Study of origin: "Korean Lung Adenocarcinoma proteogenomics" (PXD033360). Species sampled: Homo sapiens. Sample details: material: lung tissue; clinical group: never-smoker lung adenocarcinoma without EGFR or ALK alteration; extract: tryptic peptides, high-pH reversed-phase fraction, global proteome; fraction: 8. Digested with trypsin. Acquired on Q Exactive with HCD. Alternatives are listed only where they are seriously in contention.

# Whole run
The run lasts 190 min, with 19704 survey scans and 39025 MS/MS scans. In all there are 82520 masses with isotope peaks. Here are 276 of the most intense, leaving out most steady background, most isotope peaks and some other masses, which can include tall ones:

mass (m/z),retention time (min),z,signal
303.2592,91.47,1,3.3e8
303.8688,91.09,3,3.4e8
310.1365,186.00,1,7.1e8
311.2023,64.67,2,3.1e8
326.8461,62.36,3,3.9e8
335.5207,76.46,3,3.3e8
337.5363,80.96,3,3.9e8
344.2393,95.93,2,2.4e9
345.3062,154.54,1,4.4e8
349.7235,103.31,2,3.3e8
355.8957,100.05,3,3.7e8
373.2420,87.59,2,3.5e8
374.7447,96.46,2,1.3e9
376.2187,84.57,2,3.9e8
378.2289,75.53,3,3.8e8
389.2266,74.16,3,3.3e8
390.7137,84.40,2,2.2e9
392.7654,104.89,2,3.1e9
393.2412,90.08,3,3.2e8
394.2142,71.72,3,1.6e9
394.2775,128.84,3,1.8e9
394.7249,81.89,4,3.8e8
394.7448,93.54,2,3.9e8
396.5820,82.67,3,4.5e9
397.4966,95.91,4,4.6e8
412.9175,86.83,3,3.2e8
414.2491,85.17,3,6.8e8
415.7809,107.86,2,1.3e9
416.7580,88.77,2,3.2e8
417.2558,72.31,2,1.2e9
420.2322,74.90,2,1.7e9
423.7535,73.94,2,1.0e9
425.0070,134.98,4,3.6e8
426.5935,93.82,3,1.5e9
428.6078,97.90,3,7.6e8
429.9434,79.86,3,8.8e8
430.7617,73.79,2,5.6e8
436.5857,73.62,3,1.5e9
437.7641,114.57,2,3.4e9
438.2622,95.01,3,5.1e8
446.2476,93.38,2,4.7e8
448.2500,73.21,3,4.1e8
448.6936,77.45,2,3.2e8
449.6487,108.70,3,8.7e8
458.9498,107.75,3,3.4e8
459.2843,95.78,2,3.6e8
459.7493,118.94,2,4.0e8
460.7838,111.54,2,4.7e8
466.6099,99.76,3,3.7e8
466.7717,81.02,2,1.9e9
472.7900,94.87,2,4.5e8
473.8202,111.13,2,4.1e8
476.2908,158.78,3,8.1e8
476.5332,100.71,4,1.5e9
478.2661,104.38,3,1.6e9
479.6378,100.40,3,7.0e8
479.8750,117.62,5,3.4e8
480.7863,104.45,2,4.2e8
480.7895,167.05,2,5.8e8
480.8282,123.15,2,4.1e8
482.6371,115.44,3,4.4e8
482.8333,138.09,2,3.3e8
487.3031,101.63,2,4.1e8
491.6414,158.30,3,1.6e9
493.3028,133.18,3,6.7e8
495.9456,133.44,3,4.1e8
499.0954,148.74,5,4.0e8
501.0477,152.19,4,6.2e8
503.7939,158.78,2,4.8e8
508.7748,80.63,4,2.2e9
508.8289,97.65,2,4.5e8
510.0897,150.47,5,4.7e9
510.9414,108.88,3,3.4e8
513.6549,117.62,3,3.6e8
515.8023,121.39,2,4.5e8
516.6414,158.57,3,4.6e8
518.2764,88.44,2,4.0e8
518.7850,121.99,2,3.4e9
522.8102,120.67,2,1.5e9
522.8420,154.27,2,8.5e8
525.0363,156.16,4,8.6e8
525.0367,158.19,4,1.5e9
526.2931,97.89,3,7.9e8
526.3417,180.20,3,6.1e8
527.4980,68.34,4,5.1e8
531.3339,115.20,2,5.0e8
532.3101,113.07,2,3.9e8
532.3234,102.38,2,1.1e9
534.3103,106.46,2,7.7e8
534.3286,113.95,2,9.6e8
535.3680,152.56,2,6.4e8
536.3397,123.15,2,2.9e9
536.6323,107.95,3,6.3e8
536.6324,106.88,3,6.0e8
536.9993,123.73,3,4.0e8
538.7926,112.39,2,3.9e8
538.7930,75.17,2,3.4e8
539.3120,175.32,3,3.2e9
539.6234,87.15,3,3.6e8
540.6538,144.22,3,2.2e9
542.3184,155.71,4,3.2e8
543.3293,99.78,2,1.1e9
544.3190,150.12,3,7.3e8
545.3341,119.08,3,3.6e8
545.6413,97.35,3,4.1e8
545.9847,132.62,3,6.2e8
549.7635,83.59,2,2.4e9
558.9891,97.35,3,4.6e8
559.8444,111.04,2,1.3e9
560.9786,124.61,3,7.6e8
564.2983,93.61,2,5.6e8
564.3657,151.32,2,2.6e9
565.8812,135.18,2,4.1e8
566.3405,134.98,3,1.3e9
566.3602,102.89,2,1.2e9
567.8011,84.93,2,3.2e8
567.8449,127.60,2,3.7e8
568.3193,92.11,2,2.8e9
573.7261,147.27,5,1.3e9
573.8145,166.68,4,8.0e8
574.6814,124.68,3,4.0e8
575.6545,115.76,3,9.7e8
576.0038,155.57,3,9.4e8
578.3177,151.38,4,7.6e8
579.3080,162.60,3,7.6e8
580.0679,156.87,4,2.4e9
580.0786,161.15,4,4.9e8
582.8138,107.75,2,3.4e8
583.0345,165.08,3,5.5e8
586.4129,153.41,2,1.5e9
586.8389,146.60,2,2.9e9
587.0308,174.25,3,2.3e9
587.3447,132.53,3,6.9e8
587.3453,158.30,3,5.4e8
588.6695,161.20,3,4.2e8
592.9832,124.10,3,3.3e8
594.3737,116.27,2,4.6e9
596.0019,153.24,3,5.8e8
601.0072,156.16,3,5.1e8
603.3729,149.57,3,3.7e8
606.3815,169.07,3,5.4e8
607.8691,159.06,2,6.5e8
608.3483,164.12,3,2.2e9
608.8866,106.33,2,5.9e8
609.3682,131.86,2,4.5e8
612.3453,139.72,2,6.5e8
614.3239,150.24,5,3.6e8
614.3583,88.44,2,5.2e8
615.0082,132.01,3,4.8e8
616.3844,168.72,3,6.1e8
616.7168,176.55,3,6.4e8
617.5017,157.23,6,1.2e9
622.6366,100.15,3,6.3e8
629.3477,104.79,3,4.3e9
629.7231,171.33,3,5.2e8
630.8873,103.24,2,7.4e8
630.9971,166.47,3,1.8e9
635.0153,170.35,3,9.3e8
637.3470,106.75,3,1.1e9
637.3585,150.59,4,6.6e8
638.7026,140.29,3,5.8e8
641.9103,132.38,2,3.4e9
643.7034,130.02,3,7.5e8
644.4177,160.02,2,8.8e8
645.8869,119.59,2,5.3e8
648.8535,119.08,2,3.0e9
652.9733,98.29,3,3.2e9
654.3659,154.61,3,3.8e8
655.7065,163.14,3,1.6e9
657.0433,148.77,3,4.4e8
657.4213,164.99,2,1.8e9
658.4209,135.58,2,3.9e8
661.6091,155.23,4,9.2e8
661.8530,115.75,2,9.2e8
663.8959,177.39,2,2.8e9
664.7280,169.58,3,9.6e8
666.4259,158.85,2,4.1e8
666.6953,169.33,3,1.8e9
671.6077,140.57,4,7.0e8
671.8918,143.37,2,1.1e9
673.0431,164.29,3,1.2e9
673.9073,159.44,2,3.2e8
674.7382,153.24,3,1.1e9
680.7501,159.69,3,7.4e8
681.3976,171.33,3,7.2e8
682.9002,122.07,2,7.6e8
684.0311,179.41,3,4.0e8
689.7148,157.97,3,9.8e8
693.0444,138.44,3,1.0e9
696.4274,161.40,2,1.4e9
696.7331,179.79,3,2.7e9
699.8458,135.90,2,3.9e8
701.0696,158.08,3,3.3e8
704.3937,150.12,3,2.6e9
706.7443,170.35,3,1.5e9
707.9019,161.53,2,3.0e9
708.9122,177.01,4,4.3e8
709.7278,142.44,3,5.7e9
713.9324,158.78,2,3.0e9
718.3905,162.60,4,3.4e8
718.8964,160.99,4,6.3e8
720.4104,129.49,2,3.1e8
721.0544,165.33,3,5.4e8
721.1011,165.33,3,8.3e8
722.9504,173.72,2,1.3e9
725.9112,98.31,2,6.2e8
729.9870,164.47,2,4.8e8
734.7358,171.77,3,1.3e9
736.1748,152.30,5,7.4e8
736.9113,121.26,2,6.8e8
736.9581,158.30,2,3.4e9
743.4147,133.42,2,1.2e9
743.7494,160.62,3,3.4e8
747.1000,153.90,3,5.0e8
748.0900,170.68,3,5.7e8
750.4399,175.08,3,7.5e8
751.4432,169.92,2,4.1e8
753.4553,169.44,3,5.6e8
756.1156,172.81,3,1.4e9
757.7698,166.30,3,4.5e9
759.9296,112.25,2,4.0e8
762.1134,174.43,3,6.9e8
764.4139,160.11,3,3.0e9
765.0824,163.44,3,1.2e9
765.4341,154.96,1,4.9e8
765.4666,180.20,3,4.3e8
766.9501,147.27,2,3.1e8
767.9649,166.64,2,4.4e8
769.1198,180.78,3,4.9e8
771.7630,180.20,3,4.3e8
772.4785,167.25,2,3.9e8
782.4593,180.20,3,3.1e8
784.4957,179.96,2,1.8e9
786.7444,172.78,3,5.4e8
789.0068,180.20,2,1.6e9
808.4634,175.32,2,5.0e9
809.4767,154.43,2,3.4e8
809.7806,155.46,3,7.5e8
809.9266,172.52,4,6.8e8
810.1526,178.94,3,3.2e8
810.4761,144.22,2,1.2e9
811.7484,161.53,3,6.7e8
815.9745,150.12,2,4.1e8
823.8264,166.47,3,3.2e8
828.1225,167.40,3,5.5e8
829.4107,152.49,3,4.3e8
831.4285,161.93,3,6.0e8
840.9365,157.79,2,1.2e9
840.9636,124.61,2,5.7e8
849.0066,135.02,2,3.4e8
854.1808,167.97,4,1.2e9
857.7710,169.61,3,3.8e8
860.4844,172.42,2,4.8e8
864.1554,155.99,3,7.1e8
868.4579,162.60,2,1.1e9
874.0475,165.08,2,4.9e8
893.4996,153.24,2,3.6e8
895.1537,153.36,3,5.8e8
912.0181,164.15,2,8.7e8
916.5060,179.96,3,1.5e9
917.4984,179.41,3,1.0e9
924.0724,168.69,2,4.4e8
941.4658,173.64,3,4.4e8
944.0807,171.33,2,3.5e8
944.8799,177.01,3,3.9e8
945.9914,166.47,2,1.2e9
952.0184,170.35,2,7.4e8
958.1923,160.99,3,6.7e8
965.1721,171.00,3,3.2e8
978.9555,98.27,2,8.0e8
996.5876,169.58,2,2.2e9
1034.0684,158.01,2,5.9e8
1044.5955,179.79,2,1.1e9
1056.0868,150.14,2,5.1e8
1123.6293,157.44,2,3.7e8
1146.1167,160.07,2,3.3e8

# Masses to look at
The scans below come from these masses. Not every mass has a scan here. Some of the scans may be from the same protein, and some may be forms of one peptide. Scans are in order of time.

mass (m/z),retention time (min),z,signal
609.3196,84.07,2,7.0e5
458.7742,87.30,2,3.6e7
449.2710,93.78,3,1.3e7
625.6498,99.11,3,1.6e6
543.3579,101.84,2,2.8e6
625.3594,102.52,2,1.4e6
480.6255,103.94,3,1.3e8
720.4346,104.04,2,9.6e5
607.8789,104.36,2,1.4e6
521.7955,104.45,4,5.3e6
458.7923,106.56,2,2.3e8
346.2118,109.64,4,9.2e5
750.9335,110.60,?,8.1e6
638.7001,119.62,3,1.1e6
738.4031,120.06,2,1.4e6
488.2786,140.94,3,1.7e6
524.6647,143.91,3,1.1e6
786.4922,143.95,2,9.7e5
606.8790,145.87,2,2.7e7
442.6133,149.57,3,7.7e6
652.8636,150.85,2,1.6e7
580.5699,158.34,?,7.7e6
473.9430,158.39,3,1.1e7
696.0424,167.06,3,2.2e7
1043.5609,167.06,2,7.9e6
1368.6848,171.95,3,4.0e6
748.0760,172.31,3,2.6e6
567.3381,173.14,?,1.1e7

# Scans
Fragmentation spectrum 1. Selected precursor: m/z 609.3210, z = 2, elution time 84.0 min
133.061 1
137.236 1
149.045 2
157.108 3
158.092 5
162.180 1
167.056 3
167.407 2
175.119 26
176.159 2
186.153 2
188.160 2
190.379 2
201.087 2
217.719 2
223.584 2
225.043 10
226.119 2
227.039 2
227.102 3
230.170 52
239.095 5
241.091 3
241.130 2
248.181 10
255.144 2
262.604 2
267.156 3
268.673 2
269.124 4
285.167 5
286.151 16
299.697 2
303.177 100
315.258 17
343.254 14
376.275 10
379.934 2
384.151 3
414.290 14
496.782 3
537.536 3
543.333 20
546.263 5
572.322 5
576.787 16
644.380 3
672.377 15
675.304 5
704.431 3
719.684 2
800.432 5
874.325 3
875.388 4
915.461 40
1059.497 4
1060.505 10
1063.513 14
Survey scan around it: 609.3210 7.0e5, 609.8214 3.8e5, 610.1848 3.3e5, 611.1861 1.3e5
Match: (tmt)-IAEEQDQR
Probability: 99%
Close rivals: none found
Peak labels: 175.12 y1+; 303.18 y2+; 546.26 y4+; 675.30 y5+; 875.39 y7+; 343.25 b1+; 414.29 b2+; 543.33 b3+; 672.38 b4+; 800.43 b5+; 915.46 b6+; 157.11 y1-H2O+; 158.09 y1-NH3+; 285.17 y2-H2O+; 286.15 y2-NH3+; 315.26 a1+; 644.38 a4+; 201.09 internal-AE; 230.17 tag ion

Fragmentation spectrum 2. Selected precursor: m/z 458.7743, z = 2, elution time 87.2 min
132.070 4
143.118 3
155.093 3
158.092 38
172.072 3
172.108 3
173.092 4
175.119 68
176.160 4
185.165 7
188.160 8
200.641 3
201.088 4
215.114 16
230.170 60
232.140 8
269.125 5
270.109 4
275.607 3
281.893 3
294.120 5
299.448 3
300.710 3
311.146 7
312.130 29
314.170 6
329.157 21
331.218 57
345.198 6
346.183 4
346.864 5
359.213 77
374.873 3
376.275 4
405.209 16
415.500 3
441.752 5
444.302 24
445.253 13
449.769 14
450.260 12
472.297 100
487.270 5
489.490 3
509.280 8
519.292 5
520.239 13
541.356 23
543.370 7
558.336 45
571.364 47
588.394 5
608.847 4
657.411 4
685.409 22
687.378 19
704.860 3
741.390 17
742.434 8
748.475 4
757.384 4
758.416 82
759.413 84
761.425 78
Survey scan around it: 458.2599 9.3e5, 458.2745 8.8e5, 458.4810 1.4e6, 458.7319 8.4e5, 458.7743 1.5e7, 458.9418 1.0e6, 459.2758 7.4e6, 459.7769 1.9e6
Match: (tmt)-ELAAAGR
Probability: 50%
Close rivals: another sequence or form (prob. 50%)
Peak labels: 175.12 y1+; 232.14 y2+; 445.25 y5+; 558.34 y6+; 359.21 b1+; 472.30 b2+; 685.41 b5+; 742.43 b6+; 158.09 y1-NH3+; 215.11 y2-NH3+; 331.22 a1+; 444.30 a2+; 657.41 a5+; 449.77 parent-H2O++; 450.26 parent-NH3++; 230.17 tag ion

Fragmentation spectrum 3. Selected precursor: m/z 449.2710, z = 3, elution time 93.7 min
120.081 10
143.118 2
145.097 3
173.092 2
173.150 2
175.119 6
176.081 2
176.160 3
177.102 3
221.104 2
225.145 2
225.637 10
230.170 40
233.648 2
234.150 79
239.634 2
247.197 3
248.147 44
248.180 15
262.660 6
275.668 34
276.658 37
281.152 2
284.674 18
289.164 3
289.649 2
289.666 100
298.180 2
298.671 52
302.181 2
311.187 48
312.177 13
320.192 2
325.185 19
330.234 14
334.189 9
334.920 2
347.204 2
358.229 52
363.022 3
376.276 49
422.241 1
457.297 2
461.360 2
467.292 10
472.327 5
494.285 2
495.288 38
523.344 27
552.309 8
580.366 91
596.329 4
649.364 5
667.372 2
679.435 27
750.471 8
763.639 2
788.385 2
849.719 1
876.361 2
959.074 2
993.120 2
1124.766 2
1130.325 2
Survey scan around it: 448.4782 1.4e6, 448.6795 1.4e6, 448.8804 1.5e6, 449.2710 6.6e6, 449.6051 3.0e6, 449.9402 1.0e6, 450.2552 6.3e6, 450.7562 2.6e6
Match: (tmt)-QHTAVGFK(tmt)
Probability: 99%
Close rivals: none found
Peak labels: 376.28 y1+; 523.34 y2+; 580.37 y3+; 679.44 y4+; 750.47 y5+; 358.23 b1+; 495.29 b2+; 248.15 b2++; 596.33 b3+; 298.67 b3++; 667.37 b4+; 334.19 b4++; 239.63 b2-NH3++; 289.67 b3-H2O++; 649.36 b4-H2O+; 325.19 b4-H2O++; 330.23 a1+; 467.29 a2+; 145.10 internal-TA-CO; 173.09 internal-TA; 120.08 imm F; 230.17 tag ion

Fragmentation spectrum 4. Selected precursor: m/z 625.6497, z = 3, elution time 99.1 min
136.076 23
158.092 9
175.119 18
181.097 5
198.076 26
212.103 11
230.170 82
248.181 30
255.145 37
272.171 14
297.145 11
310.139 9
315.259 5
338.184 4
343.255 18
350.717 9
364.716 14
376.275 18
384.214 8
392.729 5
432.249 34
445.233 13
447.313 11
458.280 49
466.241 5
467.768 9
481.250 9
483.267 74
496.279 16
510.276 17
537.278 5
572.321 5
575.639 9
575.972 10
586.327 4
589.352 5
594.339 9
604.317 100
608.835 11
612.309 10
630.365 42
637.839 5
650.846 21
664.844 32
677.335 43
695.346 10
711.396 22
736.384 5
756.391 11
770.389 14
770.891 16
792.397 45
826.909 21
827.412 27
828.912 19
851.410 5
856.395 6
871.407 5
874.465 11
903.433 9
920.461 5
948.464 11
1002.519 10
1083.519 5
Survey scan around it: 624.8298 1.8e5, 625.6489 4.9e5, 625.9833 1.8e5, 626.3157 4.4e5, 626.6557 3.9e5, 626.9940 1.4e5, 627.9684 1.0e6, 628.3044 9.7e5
Match: (tmt)-LDNRYQPM(ox)EPNPR
Probability: 99%
Close rivals: none found
Peak labels: 175.12 y1+; 272.17 y2+; 483.27 y4+; 612.31 y5+; 856.40 y7+; 343.26 b1+; 458.28 b2+; 572.32 b3+; 364.72 b4++; 510.28 b6++; 158.09 y1-NH3+; 255.15 y2-NH3+; 466.24 y4-NH3+; 695.35 y6-CH4SO+; 792.40 y7-CH4SO+; 920.46 y8-CH4SO+; 1083.52 y9-CH4SO+; 711.40 b4-NH3+; 874.47 b5-NH3+; 1002.52 b6-NH3+; 315.26 a1+; 604.32 parent-CH4SO+++; 136.08 imm Y; 230.17 tag ion

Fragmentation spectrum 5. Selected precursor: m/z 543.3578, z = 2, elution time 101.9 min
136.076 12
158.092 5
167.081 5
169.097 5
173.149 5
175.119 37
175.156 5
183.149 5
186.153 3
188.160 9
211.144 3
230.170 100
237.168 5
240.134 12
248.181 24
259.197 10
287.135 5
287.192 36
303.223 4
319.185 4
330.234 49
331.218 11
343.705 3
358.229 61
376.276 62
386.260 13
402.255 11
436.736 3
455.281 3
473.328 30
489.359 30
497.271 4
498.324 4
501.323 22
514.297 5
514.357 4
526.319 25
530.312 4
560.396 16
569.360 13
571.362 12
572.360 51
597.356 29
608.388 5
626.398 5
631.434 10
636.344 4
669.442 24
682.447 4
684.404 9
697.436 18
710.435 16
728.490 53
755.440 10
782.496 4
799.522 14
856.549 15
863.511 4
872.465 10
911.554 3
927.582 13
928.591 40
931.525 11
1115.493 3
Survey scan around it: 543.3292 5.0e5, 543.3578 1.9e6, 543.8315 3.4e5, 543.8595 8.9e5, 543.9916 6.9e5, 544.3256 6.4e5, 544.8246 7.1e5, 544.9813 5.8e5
Match: (tmt)-GAPAAIK(tmt)
Probability: 99%
Close rivals: none found
Peak labels: 376.28 y1+; 489.36 y2+; 560.40 y3+; 631.43 y4+; 728.49 y5+; 799.52 y6+; 287.19 b1+; 358.23 b2+; 455.28 b3+; 526.32 b4+; 597.36 b5+; 710.44 b6+; 782.50 y6-NH3+; 259.20 a1+; 330.23 a2+; 498.32 a4+; 569.36 a5+; 682.45 a6+; 169.10 internal-AP; 240.13 internal-APA; 230.17 tag ion

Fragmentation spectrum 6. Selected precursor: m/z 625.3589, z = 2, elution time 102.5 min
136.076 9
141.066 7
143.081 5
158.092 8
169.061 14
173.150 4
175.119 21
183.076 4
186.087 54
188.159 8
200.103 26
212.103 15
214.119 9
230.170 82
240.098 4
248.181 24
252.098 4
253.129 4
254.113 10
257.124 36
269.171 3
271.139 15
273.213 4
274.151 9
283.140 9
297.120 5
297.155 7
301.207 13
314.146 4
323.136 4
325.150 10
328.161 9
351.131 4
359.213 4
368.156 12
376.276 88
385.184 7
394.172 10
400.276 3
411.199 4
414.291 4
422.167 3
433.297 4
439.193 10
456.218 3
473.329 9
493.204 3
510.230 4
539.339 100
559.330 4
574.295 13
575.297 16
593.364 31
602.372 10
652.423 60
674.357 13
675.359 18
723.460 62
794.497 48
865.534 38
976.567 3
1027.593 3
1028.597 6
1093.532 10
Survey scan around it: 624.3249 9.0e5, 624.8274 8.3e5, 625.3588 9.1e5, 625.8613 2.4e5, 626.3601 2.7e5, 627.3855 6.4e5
Match: ANAQAAALYK(tmt)
Probability: 99%
Close rivals: none found
Peak labels: 376.28 y1+; 539.34 y2+; 652.42 y3+; 723.46 y4+; 794.50 y5+; 865.53 y6+; 186.09 b2+; 257.12 b3+; 385.18 b4+; 456.22 b5+; 976.57 y7-NH3+; 169.06 b2-NH3+; 240.10 b3-NH3+; 368.16 b4-NH3+; 439.19 b5-NH3+; 510.23 b6-NH3+; 158.09 a2+; 143.08 internal-AA; 200.10 internal-AQ; 214.12 internal-AAA; 271.14 internal-AQA; 314.15 internal-NAQ; 136.08 imm Y; 230.17 tag ion

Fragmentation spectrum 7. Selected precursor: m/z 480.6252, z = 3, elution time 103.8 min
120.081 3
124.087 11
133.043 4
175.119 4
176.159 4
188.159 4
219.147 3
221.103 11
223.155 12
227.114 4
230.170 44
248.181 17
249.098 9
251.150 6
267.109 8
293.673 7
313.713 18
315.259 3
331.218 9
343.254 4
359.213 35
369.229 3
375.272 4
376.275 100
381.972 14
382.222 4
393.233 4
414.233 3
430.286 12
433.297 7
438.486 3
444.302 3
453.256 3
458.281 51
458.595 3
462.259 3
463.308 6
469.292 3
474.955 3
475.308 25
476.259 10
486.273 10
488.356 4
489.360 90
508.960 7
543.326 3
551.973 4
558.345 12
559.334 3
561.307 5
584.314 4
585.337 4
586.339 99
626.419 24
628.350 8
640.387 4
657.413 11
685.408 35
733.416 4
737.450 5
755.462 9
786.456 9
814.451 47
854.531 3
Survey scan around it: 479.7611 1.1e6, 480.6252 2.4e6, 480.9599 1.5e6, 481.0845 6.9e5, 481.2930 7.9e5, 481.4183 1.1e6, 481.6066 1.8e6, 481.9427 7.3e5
Match: (tmt)-EVQVEHIK(tmt)
Probability: 99%
Close rivals: none found
Peak labels: 376.28 y1+; 489.36 y2+; 626.42 y3+; 313.71 y3++; 755.46 y4+; 854.53 y5+; 359.21 b1+; 458.28 b2+; 586.34 b3+; 685.41 b4+; 814.45 b5+; 476.26 b6++; 737.45 y4-H2O+; 369.23 y4-H2O++; 331.22 a1+; 430.29 a2+; 558.35 a3+; 657.41 a4+; 786.46 a5+; 474.96 parent-NH3+++; 223.16 internal-HI-CO; 249.10 internal-EH-H2O; 251.15 internal-HI; 267.11 internal-EH; 230.17 tag ion

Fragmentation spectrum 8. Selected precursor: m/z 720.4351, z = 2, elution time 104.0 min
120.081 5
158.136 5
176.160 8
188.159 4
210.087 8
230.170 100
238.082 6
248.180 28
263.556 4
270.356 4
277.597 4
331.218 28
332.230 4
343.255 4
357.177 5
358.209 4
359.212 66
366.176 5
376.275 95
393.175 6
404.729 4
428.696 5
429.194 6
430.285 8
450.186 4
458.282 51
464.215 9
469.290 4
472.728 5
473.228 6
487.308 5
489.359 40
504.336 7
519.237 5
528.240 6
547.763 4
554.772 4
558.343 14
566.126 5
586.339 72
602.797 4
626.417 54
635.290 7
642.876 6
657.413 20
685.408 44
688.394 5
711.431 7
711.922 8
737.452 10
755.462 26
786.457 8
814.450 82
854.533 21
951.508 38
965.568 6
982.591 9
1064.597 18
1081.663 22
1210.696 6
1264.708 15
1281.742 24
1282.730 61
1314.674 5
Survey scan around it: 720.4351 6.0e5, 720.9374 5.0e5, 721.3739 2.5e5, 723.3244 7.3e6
Same neutral mass as scan 7, at another charge and at about the same time. The peaks in common include that scan's b3+, b4+, b5+, y1+, y2+, y3+, y4+ and y5+.
Match: (tmt)-EVQVEHIK(tmt)
Probability: 99%
Close rivals: none found
Peak labels: 376.28 y1+; 489.36 y2+; 626.42 y3+; 755.46 y4+; 854.53 y5+; 982.59 y6+; 1081.66 y7+; 359.21 b1+; 458.28 b2+; 586.34 b3+; 685.41 b4+; 814.45 b5+; 951.51 b6+; 1064.60 b7+; 737.45 y4-H2O+; 965.57 y6-NH3+; 331.22 a1+; 430.29 a2+; 558.34 a3+; 657.41 a4+; 786.46 a5+; 711.43 parent-H2O++; 711.92 parent-NH3++; 357.18 internal-QVE; 366.18 internal-VEH; 230.17 tag ion

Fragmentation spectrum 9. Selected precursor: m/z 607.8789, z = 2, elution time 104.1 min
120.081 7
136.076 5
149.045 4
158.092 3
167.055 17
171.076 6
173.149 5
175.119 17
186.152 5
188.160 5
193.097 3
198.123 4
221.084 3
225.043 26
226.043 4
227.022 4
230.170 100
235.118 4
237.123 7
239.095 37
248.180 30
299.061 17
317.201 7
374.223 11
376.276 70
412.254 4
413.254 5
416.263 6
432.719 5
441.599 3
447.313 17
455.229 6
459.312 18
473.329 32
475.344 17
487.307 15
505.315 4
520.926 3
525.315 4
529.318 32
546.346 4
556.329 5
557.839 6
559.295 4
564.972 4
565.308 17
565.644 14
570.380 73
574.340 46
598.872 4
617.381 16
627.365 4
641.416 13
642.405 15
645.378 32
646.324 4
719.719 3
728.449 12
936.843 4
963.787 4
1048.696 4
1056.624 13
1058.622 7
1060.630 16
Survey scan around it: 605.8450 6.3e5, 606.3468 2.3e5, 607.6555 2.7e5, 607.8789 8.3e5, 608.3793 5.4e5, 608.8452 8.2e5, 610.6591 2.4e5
Match: (tmt)-SGLSAPPK(tmt)
Probability: 99%
Close rivals: none found
Peak labels: 376.28 y1+; 473.33 y2+; 570.38 y3+; 641.42 y4+; 728.45 y5+; 317.20 b1+; 374.22 b2+; 487.31 b3+; 574.34 b4+; 645.38 b5+; 556.33 b4-H2O+; 627.37 b5-H2O+; 459.31 a3+; 546.35 a4+; 617.38 a5+; 598.87 parent-H2O++; 230.17 tag ion

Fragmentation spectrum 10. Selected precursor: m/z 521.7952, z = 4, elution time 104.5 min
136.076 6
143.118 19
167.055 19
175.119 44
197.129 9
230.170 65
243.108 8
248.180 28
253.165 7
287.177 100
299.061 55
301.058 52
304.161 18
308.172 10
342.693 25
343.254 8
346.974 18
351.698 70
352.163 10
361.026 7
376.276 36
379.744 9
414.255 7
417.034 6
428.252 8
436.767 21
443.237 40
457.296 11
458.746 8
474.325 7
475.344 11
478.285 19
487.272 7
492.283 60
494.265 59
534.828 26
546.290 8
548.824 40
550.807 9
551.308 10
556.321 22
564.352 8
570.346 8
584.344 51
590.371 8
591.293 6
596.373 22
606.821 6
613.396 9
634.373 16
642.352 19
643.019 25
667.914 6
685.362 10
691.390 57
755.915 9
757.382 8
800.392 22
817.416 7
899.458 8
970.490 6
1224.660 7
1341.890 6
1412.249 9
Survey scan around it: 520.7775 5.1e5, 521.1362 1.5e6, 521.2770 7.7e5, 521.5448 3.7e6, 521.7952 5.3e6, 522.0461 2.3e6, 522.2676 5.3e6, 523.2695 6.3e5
Match: (tmt)-LNRQNQIAVDEIRER via the M+1 peak
Probability: 99%
Close rivals: none found
Peak labels: 175.12 y1+; 304.16 y2+; 287.18 y4++; 351.70 y5++; 817.42 y6+; 458.75 y7++; 494.27 y8++; 550.81 y9++; 343.25 b1+; 457.30 b2+; 613.40 b3+; 428.25 b5++; 492.28 b6++; 548.82 b7++; 584.34 b8++; 691.39 b10++; 755.92 b11++; 443.24 y3-NH3+; 556.32 y4-NH3+; 685.36 y5-NH3+; 342.69 y5-H2O++; 800.39 y6-NH3+; 899.46 y7-NH3+; 970.49 y8-NH3+; 596.37 b3-NH3+; 243.11 internal-QN; 230.17 tag ion; 551.31 y9++ 13C

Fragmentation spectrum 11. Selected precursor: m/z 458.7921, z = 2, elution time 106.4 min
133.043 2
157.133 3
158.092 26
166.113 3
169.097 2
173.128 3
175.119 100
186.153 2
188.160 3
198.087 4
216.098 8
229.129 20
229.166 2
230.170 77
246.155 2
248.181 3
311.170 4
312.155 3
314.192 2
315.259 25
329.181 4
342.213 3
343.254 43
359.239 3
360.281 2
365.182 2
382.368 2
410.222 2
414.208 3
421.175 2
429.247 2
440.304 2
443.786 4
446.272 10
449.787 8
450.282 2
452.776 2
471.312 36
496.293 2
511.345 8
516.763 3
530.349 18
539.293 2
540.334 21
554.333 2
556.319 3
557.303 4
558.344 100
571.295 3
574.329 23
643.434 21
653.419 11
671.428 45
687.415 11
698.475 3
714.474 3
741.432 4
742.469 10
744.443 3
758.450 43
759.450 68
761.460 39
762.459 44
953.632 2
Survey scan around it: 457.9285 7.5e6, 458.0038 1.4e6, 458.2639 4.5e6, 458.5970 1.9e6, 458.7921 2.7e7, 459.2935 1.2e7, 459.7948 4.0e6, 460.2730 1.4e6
Match: (tmt)-LGGTLAR
Probability: 75%
Close rivals: another sequence or form (prob. 25%)
Peak labels: 175.12 y1+; 246.16 y2+; 359.24 y3+; 574.33 y6+; 343.25 b1+; 558.34 b4+; 671.43 b5+; 742.47 b6+; 158.09 y1-NH3+; 229.13 y2-NH3+; 342.21 y3-NH3+; 556.32 y6-H2O+; 557.30 y6-NH3+; 540.33 b4-H2O+; 653.42 b5-H2O+; 315.26 a1+; 530.35 a4+; 643.43 a5+; 714.47 a6+; 449.79 parent-H2O++; 450.28 parent-NH3++; 198.09 internal-GGT-H2O; 216.10 internal-GGT; 329.18 internal-GGTL; 230.17 tag ion

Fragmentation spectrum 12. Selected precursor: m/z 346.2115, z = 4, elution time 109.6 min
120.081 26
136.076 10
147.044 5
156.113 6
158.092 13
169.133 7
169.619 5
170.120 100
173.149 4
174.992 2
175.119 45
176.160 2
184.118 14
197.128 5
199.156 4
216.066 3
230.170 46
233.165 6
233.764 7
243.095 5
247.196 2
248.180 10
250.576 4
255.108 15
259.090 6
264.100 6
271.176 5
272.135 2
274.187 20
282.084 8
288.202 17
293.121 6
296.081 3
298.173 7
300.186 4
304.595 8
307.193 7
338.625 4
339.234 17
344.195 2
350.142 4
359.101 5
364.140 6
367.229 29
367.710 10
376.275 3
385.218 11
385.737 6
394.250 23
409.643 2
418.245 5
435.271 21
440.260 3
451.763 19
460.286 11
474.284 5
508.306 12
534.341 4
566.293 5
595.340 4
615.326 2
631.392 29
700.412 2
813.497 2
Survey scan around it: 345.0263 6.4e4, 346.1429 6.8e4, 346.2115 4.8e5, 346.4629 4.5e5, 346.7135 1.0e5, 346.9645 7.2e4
Match: (tmt)-HLDRPVFLR
Probability: 99%
Close rivals: none found
Peak labels: 175.12 y1+; 288.20 y2+; 435.27 y3+; 534.34 y4+; 631.39 y5+; 394.25 y6++; 451.76 y7++; 508.31 y8++; 367.23 b1+; 184.12 b1++; 595.34 b3+; 298.17 b3++; 474.28 b6++; 158.09 y1-NH3+; 271.18 y2-NH3+; 418.25 y3-NH3+; 385.74 y6-NH3++; 367.71 b4-NH3++; 339.23 a1+; 169.13 internal-PV-CO; 197.13 internal-PV; 272.14 internal-DR; 344.20 internal-PVF; 385.22 internal-LDR; 120.08 imm F; 230.17 tag ion

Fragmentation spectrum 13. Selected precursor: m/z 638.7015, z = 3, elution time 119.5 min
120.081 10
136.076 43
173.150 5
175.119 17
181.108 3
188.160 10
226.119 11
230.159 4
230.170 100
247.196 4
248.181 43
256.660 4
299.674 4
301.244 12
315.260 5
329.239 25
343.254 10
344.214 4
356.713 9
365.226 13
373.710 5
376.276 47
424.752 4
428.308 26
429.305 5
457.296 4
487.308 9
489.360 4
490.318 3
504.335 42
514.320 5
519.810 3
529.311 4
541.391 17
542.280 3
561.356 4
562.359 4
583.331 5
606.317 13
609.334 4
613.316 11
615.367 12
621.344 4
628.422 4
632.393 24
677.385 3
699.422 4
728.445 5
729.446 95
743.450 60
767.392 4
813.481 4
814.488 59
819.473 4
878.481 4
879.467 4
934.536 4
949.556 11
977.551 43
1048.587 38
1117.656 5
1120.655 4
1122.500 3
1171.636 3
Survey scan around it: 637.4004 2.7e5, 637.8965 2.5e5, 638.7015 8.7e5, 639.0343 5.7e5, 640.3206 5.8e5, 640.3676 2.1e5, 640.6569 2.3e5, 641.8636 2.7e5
Match: (tmt)-VVLSDAYAHPQQK(tmt)
Probability: 99%
Close rivals: none found
Peak labels: 376.28 y1+; 504.34 y2+; 632.39 y3+; 729.45 y4+; 365.23 y4++; 1171.64 y8+; 329.24 b1+; 428.31 b2+; 541.39 b3+; 628.42 b4+; 743.45 b5+; 814.49 b6+; 977.55 b7+; 1048.59 b8+; 487.31 y2-NH3+; 615.37 y3-NH3+; 356.71 y4-NH3++; 301.24 a1+; 949.56 a7+; 226.12 internal-PQ; 136.08 imm Y; 230.17 tag ion

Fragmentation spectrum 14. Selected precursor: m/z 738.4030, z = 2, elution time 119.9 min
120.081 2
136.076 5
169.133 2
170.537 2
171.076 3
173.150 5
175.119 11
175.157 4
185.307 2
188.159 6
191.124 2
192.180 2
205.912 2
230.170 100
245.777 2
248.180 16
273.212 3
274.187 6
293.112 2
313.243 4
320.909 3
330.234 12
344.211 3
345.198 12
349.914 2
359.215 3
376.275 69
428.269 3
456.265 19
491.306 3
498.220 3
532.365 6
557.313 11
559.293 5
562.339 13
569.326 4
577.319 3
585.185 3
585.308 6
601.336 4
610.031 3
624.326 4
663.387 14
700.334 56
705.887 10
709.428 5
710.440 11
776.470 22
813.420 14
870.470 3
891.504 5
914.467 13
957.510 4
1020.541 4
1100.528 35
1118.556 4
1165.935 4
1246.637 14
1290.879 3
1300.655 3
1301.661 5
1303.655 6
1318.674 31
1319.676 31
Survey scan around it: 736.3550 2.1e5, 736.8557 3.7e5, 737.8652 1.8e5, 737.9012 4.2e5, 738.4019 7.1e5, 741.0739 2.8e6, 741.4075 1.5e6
Match: (tmt)-PEEDLTADK(tmt)
Probability: 99%
Close rivals: none found
Peak labels: 376.28 y1+; 491.31 y2+; 562.34 y3+; 663.39 y4+; 776.47 y5+; 891.50 y6+; 1020.54 y7+; 456.27 b2+; 585.31 b3+; 700.33 b4+; 813.42 b5+; 914.47 b6+; 1100.53 b8+; 428.27 a2+; 557.31 a3+; 230.17 tag ion

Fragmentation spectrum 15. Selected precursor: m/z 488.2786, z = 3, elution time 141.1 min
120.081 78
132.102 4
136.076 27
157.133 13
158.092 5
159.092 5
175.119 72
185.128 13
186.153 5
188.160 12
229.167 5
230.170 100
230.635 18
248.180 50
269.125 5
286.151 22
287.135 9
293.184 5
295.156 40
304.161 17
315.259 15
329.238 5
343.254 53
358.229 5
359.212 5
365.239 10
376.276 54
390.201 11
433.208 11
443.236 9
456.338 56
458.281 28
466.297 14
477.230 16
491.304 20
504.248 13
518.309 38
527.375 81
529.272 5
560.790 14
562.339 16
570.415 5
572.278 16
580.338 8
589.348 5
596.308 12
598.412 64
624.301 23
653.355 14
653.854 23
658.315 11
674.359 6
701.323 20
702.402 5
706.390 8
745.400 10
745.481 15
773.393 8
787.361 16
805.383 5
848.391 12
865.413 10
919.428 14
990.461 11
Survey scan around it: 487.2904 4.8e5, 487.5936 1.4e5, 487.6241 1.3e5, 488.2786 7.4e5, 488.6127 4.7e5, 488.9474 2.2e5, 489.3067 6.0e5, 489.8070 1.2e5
Match: (tmt)-LLAAFEERER
Probability: 99%
Close rivals: none found
Peak labels: 175.12 y1+; 304.16 y2+; 230.64 y3++; 295.16 y4++; 865.41 y6+; 433.21 y6++; 504.25 y8++; 560.79 y9++; 343.25 b1+; 456.34 b2+; 527.38 b3+; 598.41 b4+; 745.48 b5+; 580.34 b8++; 158.09 y1-NH3+; 286.15 y2-H2O+; 287.14 y2-NH3+; 443.24 y3-NH3+; 572.28 y4-NH3+; 701.32 y5-NH3+; 848.39 y6-NH3+; 919.43 y7-NH3+; 990.46 y8-NH3+; 315.26 a1+; 570.42 a4+; 157.13 internal-LA-CO; 185.13 internal-LA; 120.08 imm F; 230.17 tag ion

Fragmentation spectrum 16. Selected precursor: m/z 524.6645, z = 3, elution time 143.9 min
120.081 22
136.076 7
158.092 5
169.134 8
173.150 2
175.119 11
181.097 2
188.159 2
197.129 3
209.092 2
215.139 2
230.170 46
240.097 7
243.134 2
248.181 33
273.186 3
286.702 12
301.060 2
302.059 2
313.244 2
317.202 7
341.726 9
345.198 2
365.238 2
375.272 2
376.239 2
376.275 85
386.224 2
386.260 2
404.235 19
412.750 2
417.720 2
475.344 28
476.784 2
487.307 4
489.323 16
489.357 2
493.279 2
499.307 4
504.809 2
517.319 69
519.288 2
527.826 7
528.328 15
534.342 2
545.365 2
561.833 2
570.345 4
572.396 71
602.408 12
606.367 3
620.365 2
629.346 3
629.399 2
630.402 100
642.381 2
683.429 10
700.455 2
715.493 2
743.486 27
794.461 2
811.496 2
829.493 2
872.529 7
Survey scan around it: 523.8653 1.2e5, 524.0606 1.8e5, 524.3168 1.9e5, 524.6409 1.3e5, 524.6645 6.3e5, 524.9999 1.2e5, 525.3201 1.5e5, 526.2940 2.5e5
Match: (tmt)-SSLLIEQPVK(tmt)
Probability: 99%
Close rivals: none found
Peak labels: 376.28 y1+; 475.34 y2+; 572.40 y3+; 286.70 y3++; 700.46 y4+; 829.49 y5+; 317.20 b1+; 404.24 b2+; 517.32 b3+; 630.40 b4+; 743.49 b5+; 872.53 b6+; 683.43 y4-NH3+; 386.22 b2-H2O+; 499.31 b3-H2O+; 376.24 a2+; 489.32 a3+; 602.41 a4+; 715.49 a5+; 169.13 internal-PV-CO; 197.13 internal-PV; 215.14 internal-IE-CO; 243.13 internal-IE; 230.17 tag ion

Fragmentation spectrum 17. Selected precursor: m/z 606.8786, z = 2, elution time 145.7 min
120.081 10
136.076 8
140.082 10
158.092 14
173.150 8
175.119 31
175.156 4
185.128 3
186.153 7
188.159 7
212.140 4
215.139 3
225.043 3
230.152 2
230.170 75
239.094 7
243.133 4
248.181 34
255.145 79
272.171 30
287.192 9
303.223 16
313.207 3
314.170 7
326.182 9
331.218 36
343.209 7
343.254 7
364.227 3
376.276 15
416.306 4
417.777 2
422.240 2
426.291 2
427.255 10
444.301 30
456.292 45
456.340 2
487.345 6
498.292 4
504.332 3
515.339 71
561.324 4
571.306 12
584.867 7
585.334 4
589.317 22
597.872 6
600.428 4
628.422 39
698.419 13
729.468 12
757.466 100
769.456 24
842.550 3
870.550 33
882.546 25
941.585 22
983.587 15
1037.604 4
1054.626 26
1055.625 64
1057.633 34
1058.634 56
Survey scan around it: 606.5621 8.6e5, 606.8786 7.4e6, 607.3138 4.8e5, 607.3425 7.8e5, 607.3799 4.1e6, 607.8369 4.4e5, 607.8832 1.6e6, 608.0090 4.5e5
Match: (tmt)-TLAIELAPR
Probability: 99%
Close rivals: none found
Peak labels: 175.12 y1+; 272.17 y2+; 343.21 y3+; 456.29 y4+; 585.33 y5+; 698.42 y6+; 769.46 y7+; 882.55 y8+; 331.22 b1+; 444.30 b2+; 515.34 b3+; 628.42 b4+; 757.47 b5+; 870.55 b6+; 941.59 b7+; 158.09 y1-NH3+; 255.15 y2-NH3+; 326.18 y3-NH3+; 426.29 b2-H2O+; 303.22 a1+; 416.31 a2+; 487.35 a3+; 600.43 a4+; 729.47 a5+; 842.55 a6+; 597.87 parent-H2O++; 185.13 internal-LA; 215.14 internal-IE-CO; 243.13 internal-IE; 314.17 internal-AIE; 427.26 internal-LAIE; 230.17 tag ion

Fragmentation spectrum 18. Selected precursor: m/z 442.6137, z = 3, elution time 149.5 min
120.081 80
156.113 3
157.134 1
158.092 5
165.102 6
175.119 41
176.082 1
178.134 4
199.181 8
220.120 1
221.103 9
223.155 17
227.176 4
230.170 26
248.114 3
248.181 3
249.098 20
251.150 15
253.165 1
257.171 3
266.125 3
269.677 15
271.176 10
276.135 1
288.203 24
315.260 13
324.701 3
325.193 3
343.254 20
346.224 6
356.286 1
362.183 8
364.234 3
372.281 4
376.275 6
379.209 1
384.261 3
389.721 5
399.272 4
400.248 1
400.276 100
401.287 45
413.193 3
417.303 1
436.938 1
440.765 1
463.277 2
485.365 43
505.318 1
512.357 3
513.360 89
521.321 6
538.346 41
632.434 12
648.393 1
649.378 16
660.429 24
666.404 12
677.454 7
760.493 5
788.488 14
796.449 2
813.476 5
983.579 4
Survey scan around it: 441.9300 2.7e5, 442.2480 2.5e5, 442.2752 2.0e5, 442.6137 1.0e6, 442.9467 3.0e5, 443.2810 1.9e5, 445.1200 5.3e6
Match: (tmt)-IGIFQHIIR
Probability: 99%
Close rivals: none found
Peak labels: 175.12 y1+; 288.20 y2+; 401.29 y3+; 538.35 y4+; 269.68 y4++; 666.40 y5+; 813.48 y6+; 983.58 y8+; 343.25 b1+; 400.28 b2+; 513.36 b3+; 660.43 b4+; 788.49 b5+; 463.28 b6++; 158.09 y1-NH3+; 271.18 y2-NH3+; 384.26 y3-NH3+; 521.32 y4-NH3+; 649.38 y5-NH3+; 325.19 y5-NH3++; 796.45 y6-NH3+; 315.26 a1+; 372.28 a2+; 485.37 a3+; 632.43 a4+; 760.49 a5+; 436.94 parent-NH3+++; 199.18 internal-II-CO; 223.16 internal-HI-CO; 227.18 internal-II; 251.15 internal-HI; 266.13 internal-QH; 276.14 internal-FQ; 364.23 internal-HII; 379.21 internal-QHI; 413.19 internal-FQH; 120.08 imm F; 230.17 tag ion

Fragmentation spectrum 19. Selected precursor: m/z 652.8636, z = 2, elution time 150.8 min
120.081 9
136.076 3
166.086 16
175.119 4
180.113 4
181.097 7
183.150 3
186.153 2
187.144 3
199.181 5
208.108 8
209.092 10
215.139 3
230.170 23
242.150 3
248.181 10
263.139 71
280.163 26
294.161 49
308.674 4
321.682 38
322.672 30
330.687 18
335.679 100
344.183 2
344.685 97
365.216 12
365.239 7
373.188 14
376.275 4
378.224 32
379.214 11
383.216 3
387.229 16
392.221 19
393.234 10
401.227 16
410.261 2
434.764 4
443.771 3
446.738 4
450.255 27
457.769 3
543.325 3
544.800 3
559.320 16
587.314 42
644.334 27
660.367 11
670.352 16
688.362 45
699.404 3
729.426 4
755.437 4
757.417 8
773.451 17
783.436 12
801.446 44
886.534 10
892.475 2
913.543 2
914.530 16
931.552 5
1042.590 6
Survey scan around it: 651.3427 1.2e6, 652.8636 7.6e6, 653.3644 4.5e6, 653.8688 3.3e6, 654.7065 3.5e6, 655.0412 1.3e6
Match: (tmt)-YGHTLIQPF
Probability: 99%
Close rivals: none found
Peak labels: 166.09 y1+; 263.14 y2+; 393.23 b1+; 450.26 b2+; 587.31 b3+; 688.36 b4+; 344.69 b4++; 801.45 b5+; 401.23 b5++; 914.53 b6+; 457.77 b6++; 1042.59 b7+; 373.19 y3-H2O+; 670.35 b4-H2O+; 335.68 b4-H2O++; 783.44 b5-H2O+; 392.22 b5-H2O++; 365.24 a1+; 559.32 a3+; 660.37 a4+; 773.45 a5+; 886.53 a6+; 187.14 internal-TL-CO; 215.14 internal-TL; 242.15 internal-IQ; 120.08 imm F; 136.08 imm Y; 230.17 tag ion

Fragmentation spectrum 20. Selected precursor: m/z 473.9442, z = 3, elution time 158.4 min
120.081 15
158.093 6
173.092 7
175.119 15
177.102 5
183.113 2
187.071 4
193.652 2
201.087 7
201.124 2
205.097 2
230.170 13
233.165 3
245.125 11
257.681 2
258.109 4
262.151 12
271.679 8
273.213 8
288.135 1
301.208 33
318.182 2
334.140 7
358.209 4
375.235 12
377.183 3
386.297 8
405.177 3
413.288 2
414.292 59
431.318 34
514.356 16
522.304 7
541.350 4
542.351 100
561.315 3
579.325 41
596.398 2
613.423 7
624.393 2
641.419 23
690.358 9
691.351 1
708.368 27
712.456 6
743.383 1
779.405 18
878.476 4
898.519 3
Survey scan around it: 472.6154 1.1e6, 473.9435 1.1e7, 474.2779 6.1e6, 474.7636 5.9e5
Match: (tmt)-ALQVAEGFISR
Probability: 99%
Close rivals: none found
Peak labels: 175.12 y1+; 262.15 y2+; 375.24 y3+; 522.30 y4+; 579.33 y5+; 708.37 y6+; 779.41 y7+; 878.48 y8+; 301.21 b1+; 414.29 b2+; 542.35 b3+; 641.42 b4+; 712.46 b5+; 898.52 b7+; 158.09 y1-NH3+; 245.13 y2-NH3+; 358.21 y3-NH3+; 561.32 y5-H2O+; 690.36 y6-H2O+; 624.39 b4-NH3+; 273.21 a1+; 386.30 a2+; 514.36 a3+; 613.42 a4+; 173.09 internal-AE-CO; 177.10 internal-GF-CO; 183.11 internal-IS-H2O; 187.07 internal-EG; 201.09 internal-AE; 201.12 internal-IS; 205.10 internal-GF; 258.11 internal-AEG; 318.18 internal-GFI; 334.14 internal-EGF; 405.18 internal-AEGF; 120.08 imm F; 230.17 tag ion

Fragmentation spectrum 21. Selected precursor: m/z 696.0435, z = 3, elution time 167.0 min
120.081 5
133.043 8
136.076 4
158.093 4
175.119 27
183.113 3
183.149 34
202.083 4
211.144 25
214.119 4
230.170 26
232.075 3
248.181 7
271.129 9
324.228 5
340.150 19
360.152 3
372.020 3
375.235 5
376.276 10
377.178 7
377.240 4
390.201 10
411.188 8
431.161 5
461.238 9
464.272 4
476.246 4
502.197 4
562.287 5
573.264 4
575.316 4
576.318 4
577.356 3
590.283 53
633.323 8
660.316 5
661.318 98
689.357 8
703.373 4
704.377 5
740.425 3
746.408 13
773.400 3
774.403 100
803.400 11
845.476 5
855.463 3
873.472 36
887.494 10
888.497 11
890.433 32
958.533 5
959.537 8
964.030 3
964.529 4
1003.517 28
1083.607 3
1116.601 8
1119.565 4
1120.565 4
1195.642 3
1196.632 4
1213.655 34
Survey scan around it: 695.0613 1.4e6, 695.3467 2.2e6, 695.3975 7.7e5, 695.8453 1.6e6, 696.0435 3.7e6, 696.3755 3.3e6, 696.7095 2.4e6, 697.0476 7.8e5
Match: (tmt)-C(cam)AEALVPLLSNVNVSDR
Probability: 98%
Close rivals: none found
Peak labels: 175.12 y1+; 377.18 y3+; 476.25 y4+; 689.36 y6+; 803.40 y7+; 890.43 y8+; 1003.52 y9+; 1116.60 y10+; 1213.66 y11+; 390.20 b1+; 461.24 b2+; 590.28 b3+; 661.32 b4+; 774.40 b5+; 873.47 b6+; 1083.61 b8+; 158.09 y1-NH3+; 360.15 y3-NH3+; 573.26 y5-NH3+; 1195.64 y11-H2O+; 1196.63 y11-NH3+; 855.46 b6-H2O+; 562.29 a3+; 633.32 a4+; 746.41 a5+; 845.48 a6+; 183.15 internal-PL-CO; 202.08 internal-SN; 211.14 internal-PL; 214.12 internal-NV; 324.23 internal-PLL; 133.04 imm C(cam); 230.17 tag ion

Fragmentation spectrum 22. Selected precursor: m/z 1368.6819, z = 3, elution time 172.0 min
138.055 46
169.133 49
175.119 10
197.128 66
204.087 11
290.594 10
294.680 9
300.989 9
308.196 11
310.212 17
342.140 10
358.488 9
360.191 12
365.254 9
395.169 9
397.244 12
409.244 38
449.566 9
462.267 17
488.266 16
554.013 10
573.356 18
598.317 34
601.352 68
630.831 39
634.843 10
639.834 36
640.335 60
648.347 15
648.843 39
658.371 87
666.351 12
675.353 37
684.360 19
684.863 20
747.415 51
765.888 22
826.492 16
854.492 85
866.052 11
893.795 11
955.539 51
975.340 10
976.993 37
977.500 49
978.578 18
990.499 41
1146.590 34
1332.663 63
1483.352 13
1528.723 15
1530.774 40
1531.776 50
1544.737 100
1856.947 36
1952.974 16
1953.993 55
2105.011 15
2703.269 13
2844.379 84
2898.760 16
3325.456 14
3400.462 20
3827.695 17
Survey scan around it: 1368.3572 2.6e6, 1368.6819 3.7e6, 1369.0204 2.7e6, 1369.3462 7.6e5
Match: (tmt)-SNGLGPVM(ox)SGNTAYPVISC(cam)PPLTPDWGVQDVWSSLR via the M+1 peak
Probability: 80%
Close rivals: (tmt)-SNGLGPVMSGNTAYP(ox)VISC(cam)PPLTPDWGVQDVWSSLR via the M+1 peak (prob. 5%); another sequence or form (prob. 15%)
These differ only in where the modification sits.
Peak labels (best match): 175.12 y1+; 462.27 y4+; 648.35 y5+; 747.42 y6+; 990.50 y8+; 1146.59 y10+; 1332.66 y11+; 1544.74 y13+; 1952.97 y17+; 976.99 y17++; 2844.38 y25+; 488.27 b3+; 601.35 b4+; 658.37 b5+; 854.49 b7+; 1530.77 b14-CH4SO+; 573.36 a4+; 826.49 a7+; 308.20 internal-PPL; 310.21 internal-PVI; 360.19 internal-YPV; 397.24 internal-PVIS; 409.24 internal-PPLT; 977.50 y17++ 13C; 1531.78 b14-CH4SO+ 13C; 1953.99 y17+ 13C

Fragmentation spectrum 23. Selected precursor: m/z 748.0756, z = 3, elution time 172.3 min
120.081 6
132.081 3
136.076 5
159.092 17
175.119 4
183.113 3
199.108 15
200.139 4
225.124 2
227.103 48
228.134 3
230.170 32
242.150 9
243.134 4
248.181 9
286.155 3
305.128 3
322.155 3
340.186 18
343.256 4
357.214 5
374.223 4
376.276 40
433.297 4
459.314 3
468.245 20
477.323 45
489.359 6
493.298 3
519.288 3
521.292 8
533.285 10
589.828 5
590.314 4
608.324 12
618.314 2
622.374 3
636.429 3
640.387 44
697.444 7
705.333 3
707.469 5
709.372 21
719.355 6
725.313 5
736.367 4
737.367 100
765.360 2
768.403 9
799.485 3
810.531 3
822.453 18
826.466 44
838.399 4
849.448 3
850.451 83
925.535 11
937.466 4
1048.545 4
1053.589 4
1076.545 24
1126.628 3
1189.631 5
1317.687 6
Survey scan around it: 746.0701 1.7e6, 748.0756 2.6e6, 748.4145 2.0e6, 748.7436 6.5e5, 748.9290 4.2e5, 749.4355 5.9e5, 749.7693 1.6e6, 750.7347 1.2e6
Match: (tmt)-GSFSEIPELQVWYTK(tmt)
Probability: 99%
Close rivals: none found
Peak labels: 376.28 y1+; 477.32 y2+; 640.39 y3+; 826.47 y4+; 925.54 y5+; 1053.59 y6+; 374.22 b2+; 521.29 b3+; 608.32 b4+; 737.37 b5+; 850.45 b6+; 1076.55 b8+; 1189.63 b9+; 1317.69 b10+; 459.31 y2-H2O+; 622.37 y3-H2O+; 590.31 b4-H2O+; 719.36 b5-H2O+; 493.30 a3+; 709.37 a5+; 822.45 a6+; 1048.55 a8+; 199.11 internal-PE-CO; 200.14 internal-QV-CO; 225.12 internal-EI-H2O; 227.10 internal-PE; 228.13 internal-QV; 242.15 internal-LQ; 243.13 internal-EI; 286.16 internal-VW; 340.19 internal-EIP; 468.25 internal-PELQ; 120.08 imm F; 136.08 imm Y; 159.09 imm W; 230.17 tag ion

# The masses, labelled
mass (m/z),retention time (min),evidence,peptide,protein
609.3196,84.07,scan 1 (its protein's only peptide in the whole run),(tmt)-IAEEQDQR,SUCO (rests on one peptide)
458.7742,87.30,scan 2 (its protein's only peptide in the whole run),(tmt)-ELAAAGR (uncertain),"AJM1, if the peptide is right (rests on one peptide)"
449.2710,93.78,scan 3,(tmt)-QHTAVGFK(tmt),PSMD3
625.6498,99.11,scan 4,(tmt)-LDNRYQPM(ox)EPNPR,MPO
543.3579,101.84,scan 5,(tmt)-GAPAAIK(tmt),CAPG
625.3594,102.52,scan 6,ANAQAAALYK(tmt),CAPG
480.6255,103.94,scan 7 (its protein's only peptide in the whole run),(tmt)-EVQVEHIK(tmt),CMBL (rests on one peptide)
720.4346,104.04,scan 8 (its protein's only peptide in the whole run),(tmt)-EVQVEHIK(tmt),CMBL (rests on one peptide)
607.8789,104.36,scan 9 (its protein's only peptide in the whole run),(tmt)-SGLSAPPK(tmt),NDUFV3 (rests on one peptide)
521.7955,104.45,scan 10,(tmt)-LNRQNQIAVDEIRER via the M+1 peak,MPO
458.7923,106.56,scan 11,(tmt)-LGGTLAR (uncertain),"PARVA (or a close relative), if the peptide is right"
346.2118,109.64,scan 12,(tmt)-HLDRPVFLR,CDC73
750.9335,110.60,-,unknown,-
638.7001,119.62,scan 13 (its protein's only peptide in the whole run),(tmt)-VVLSDAYAHPQQK(tmt),TRADD (rests on one peptide)
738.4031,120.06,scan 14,(tmt)-PEEDLTADK(tmt),CAPG
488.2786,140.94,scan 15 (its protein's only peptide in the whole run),(tmt)-LLAAFEERER,CBX8 (rests on one peptide)
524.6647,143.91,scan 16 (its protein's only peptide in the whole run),(tmt)-SSLLIEQPVK(tmt),PHC3 (rests on one peptide)
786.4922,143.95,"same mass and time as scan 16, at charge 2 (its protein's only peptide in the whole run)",(tmt)-SSLLIEQPVK(tmt),PHC3 (rests on one peptide)
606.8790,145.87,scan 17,(tmt)-TLAIELAPR,DHRS4 (or a close relative)
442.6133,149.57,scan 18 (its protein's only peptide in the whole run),(tmt)-IGIFQHIIR,TRPV4 (rests on one peptide)
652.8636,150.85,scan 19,(tmt)-YGHTLIQPF,MPO
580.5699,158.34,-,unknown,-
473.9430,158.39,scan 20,(tmt)-ALQVAEGFISR,CAPG
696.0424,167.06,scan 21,(tmt)-C(cam)AEALVPLLSNVNVSDR,ANKRD28
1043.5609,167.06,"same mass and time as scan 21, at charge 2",(tmt)-C(cam)AEALVPLLSNVNVSDR,ANKRD28
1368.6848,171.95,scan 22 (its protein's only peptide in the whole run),(tmt)-SNGLGPVM(ox)SGNTAYPVISC(cam)PPLTPDWGVQDVWSSLR via the M+1 peak (site uncertain),PAICS (rests on one peptide)
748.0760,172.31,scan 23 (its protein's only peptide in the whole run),(tmt)-GSFSEIPELQVWYTK(tmt),GALC (rests on one peptide)
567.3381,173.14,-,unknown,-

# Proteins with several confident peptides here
- Scans 4, 10 and 19: 3 peptides of Myeloperoxidase (MPO, P05164). These scans cover residues 500-508, 512-524 and 557-571 of its 745 residues.
- Scans 5, 6, 14 and 20: 4 peptides of Macrophage-capping protein (CAPG, P40121). These scans cover residues 131-137, 235-253 and 309-319 of its 348 residues.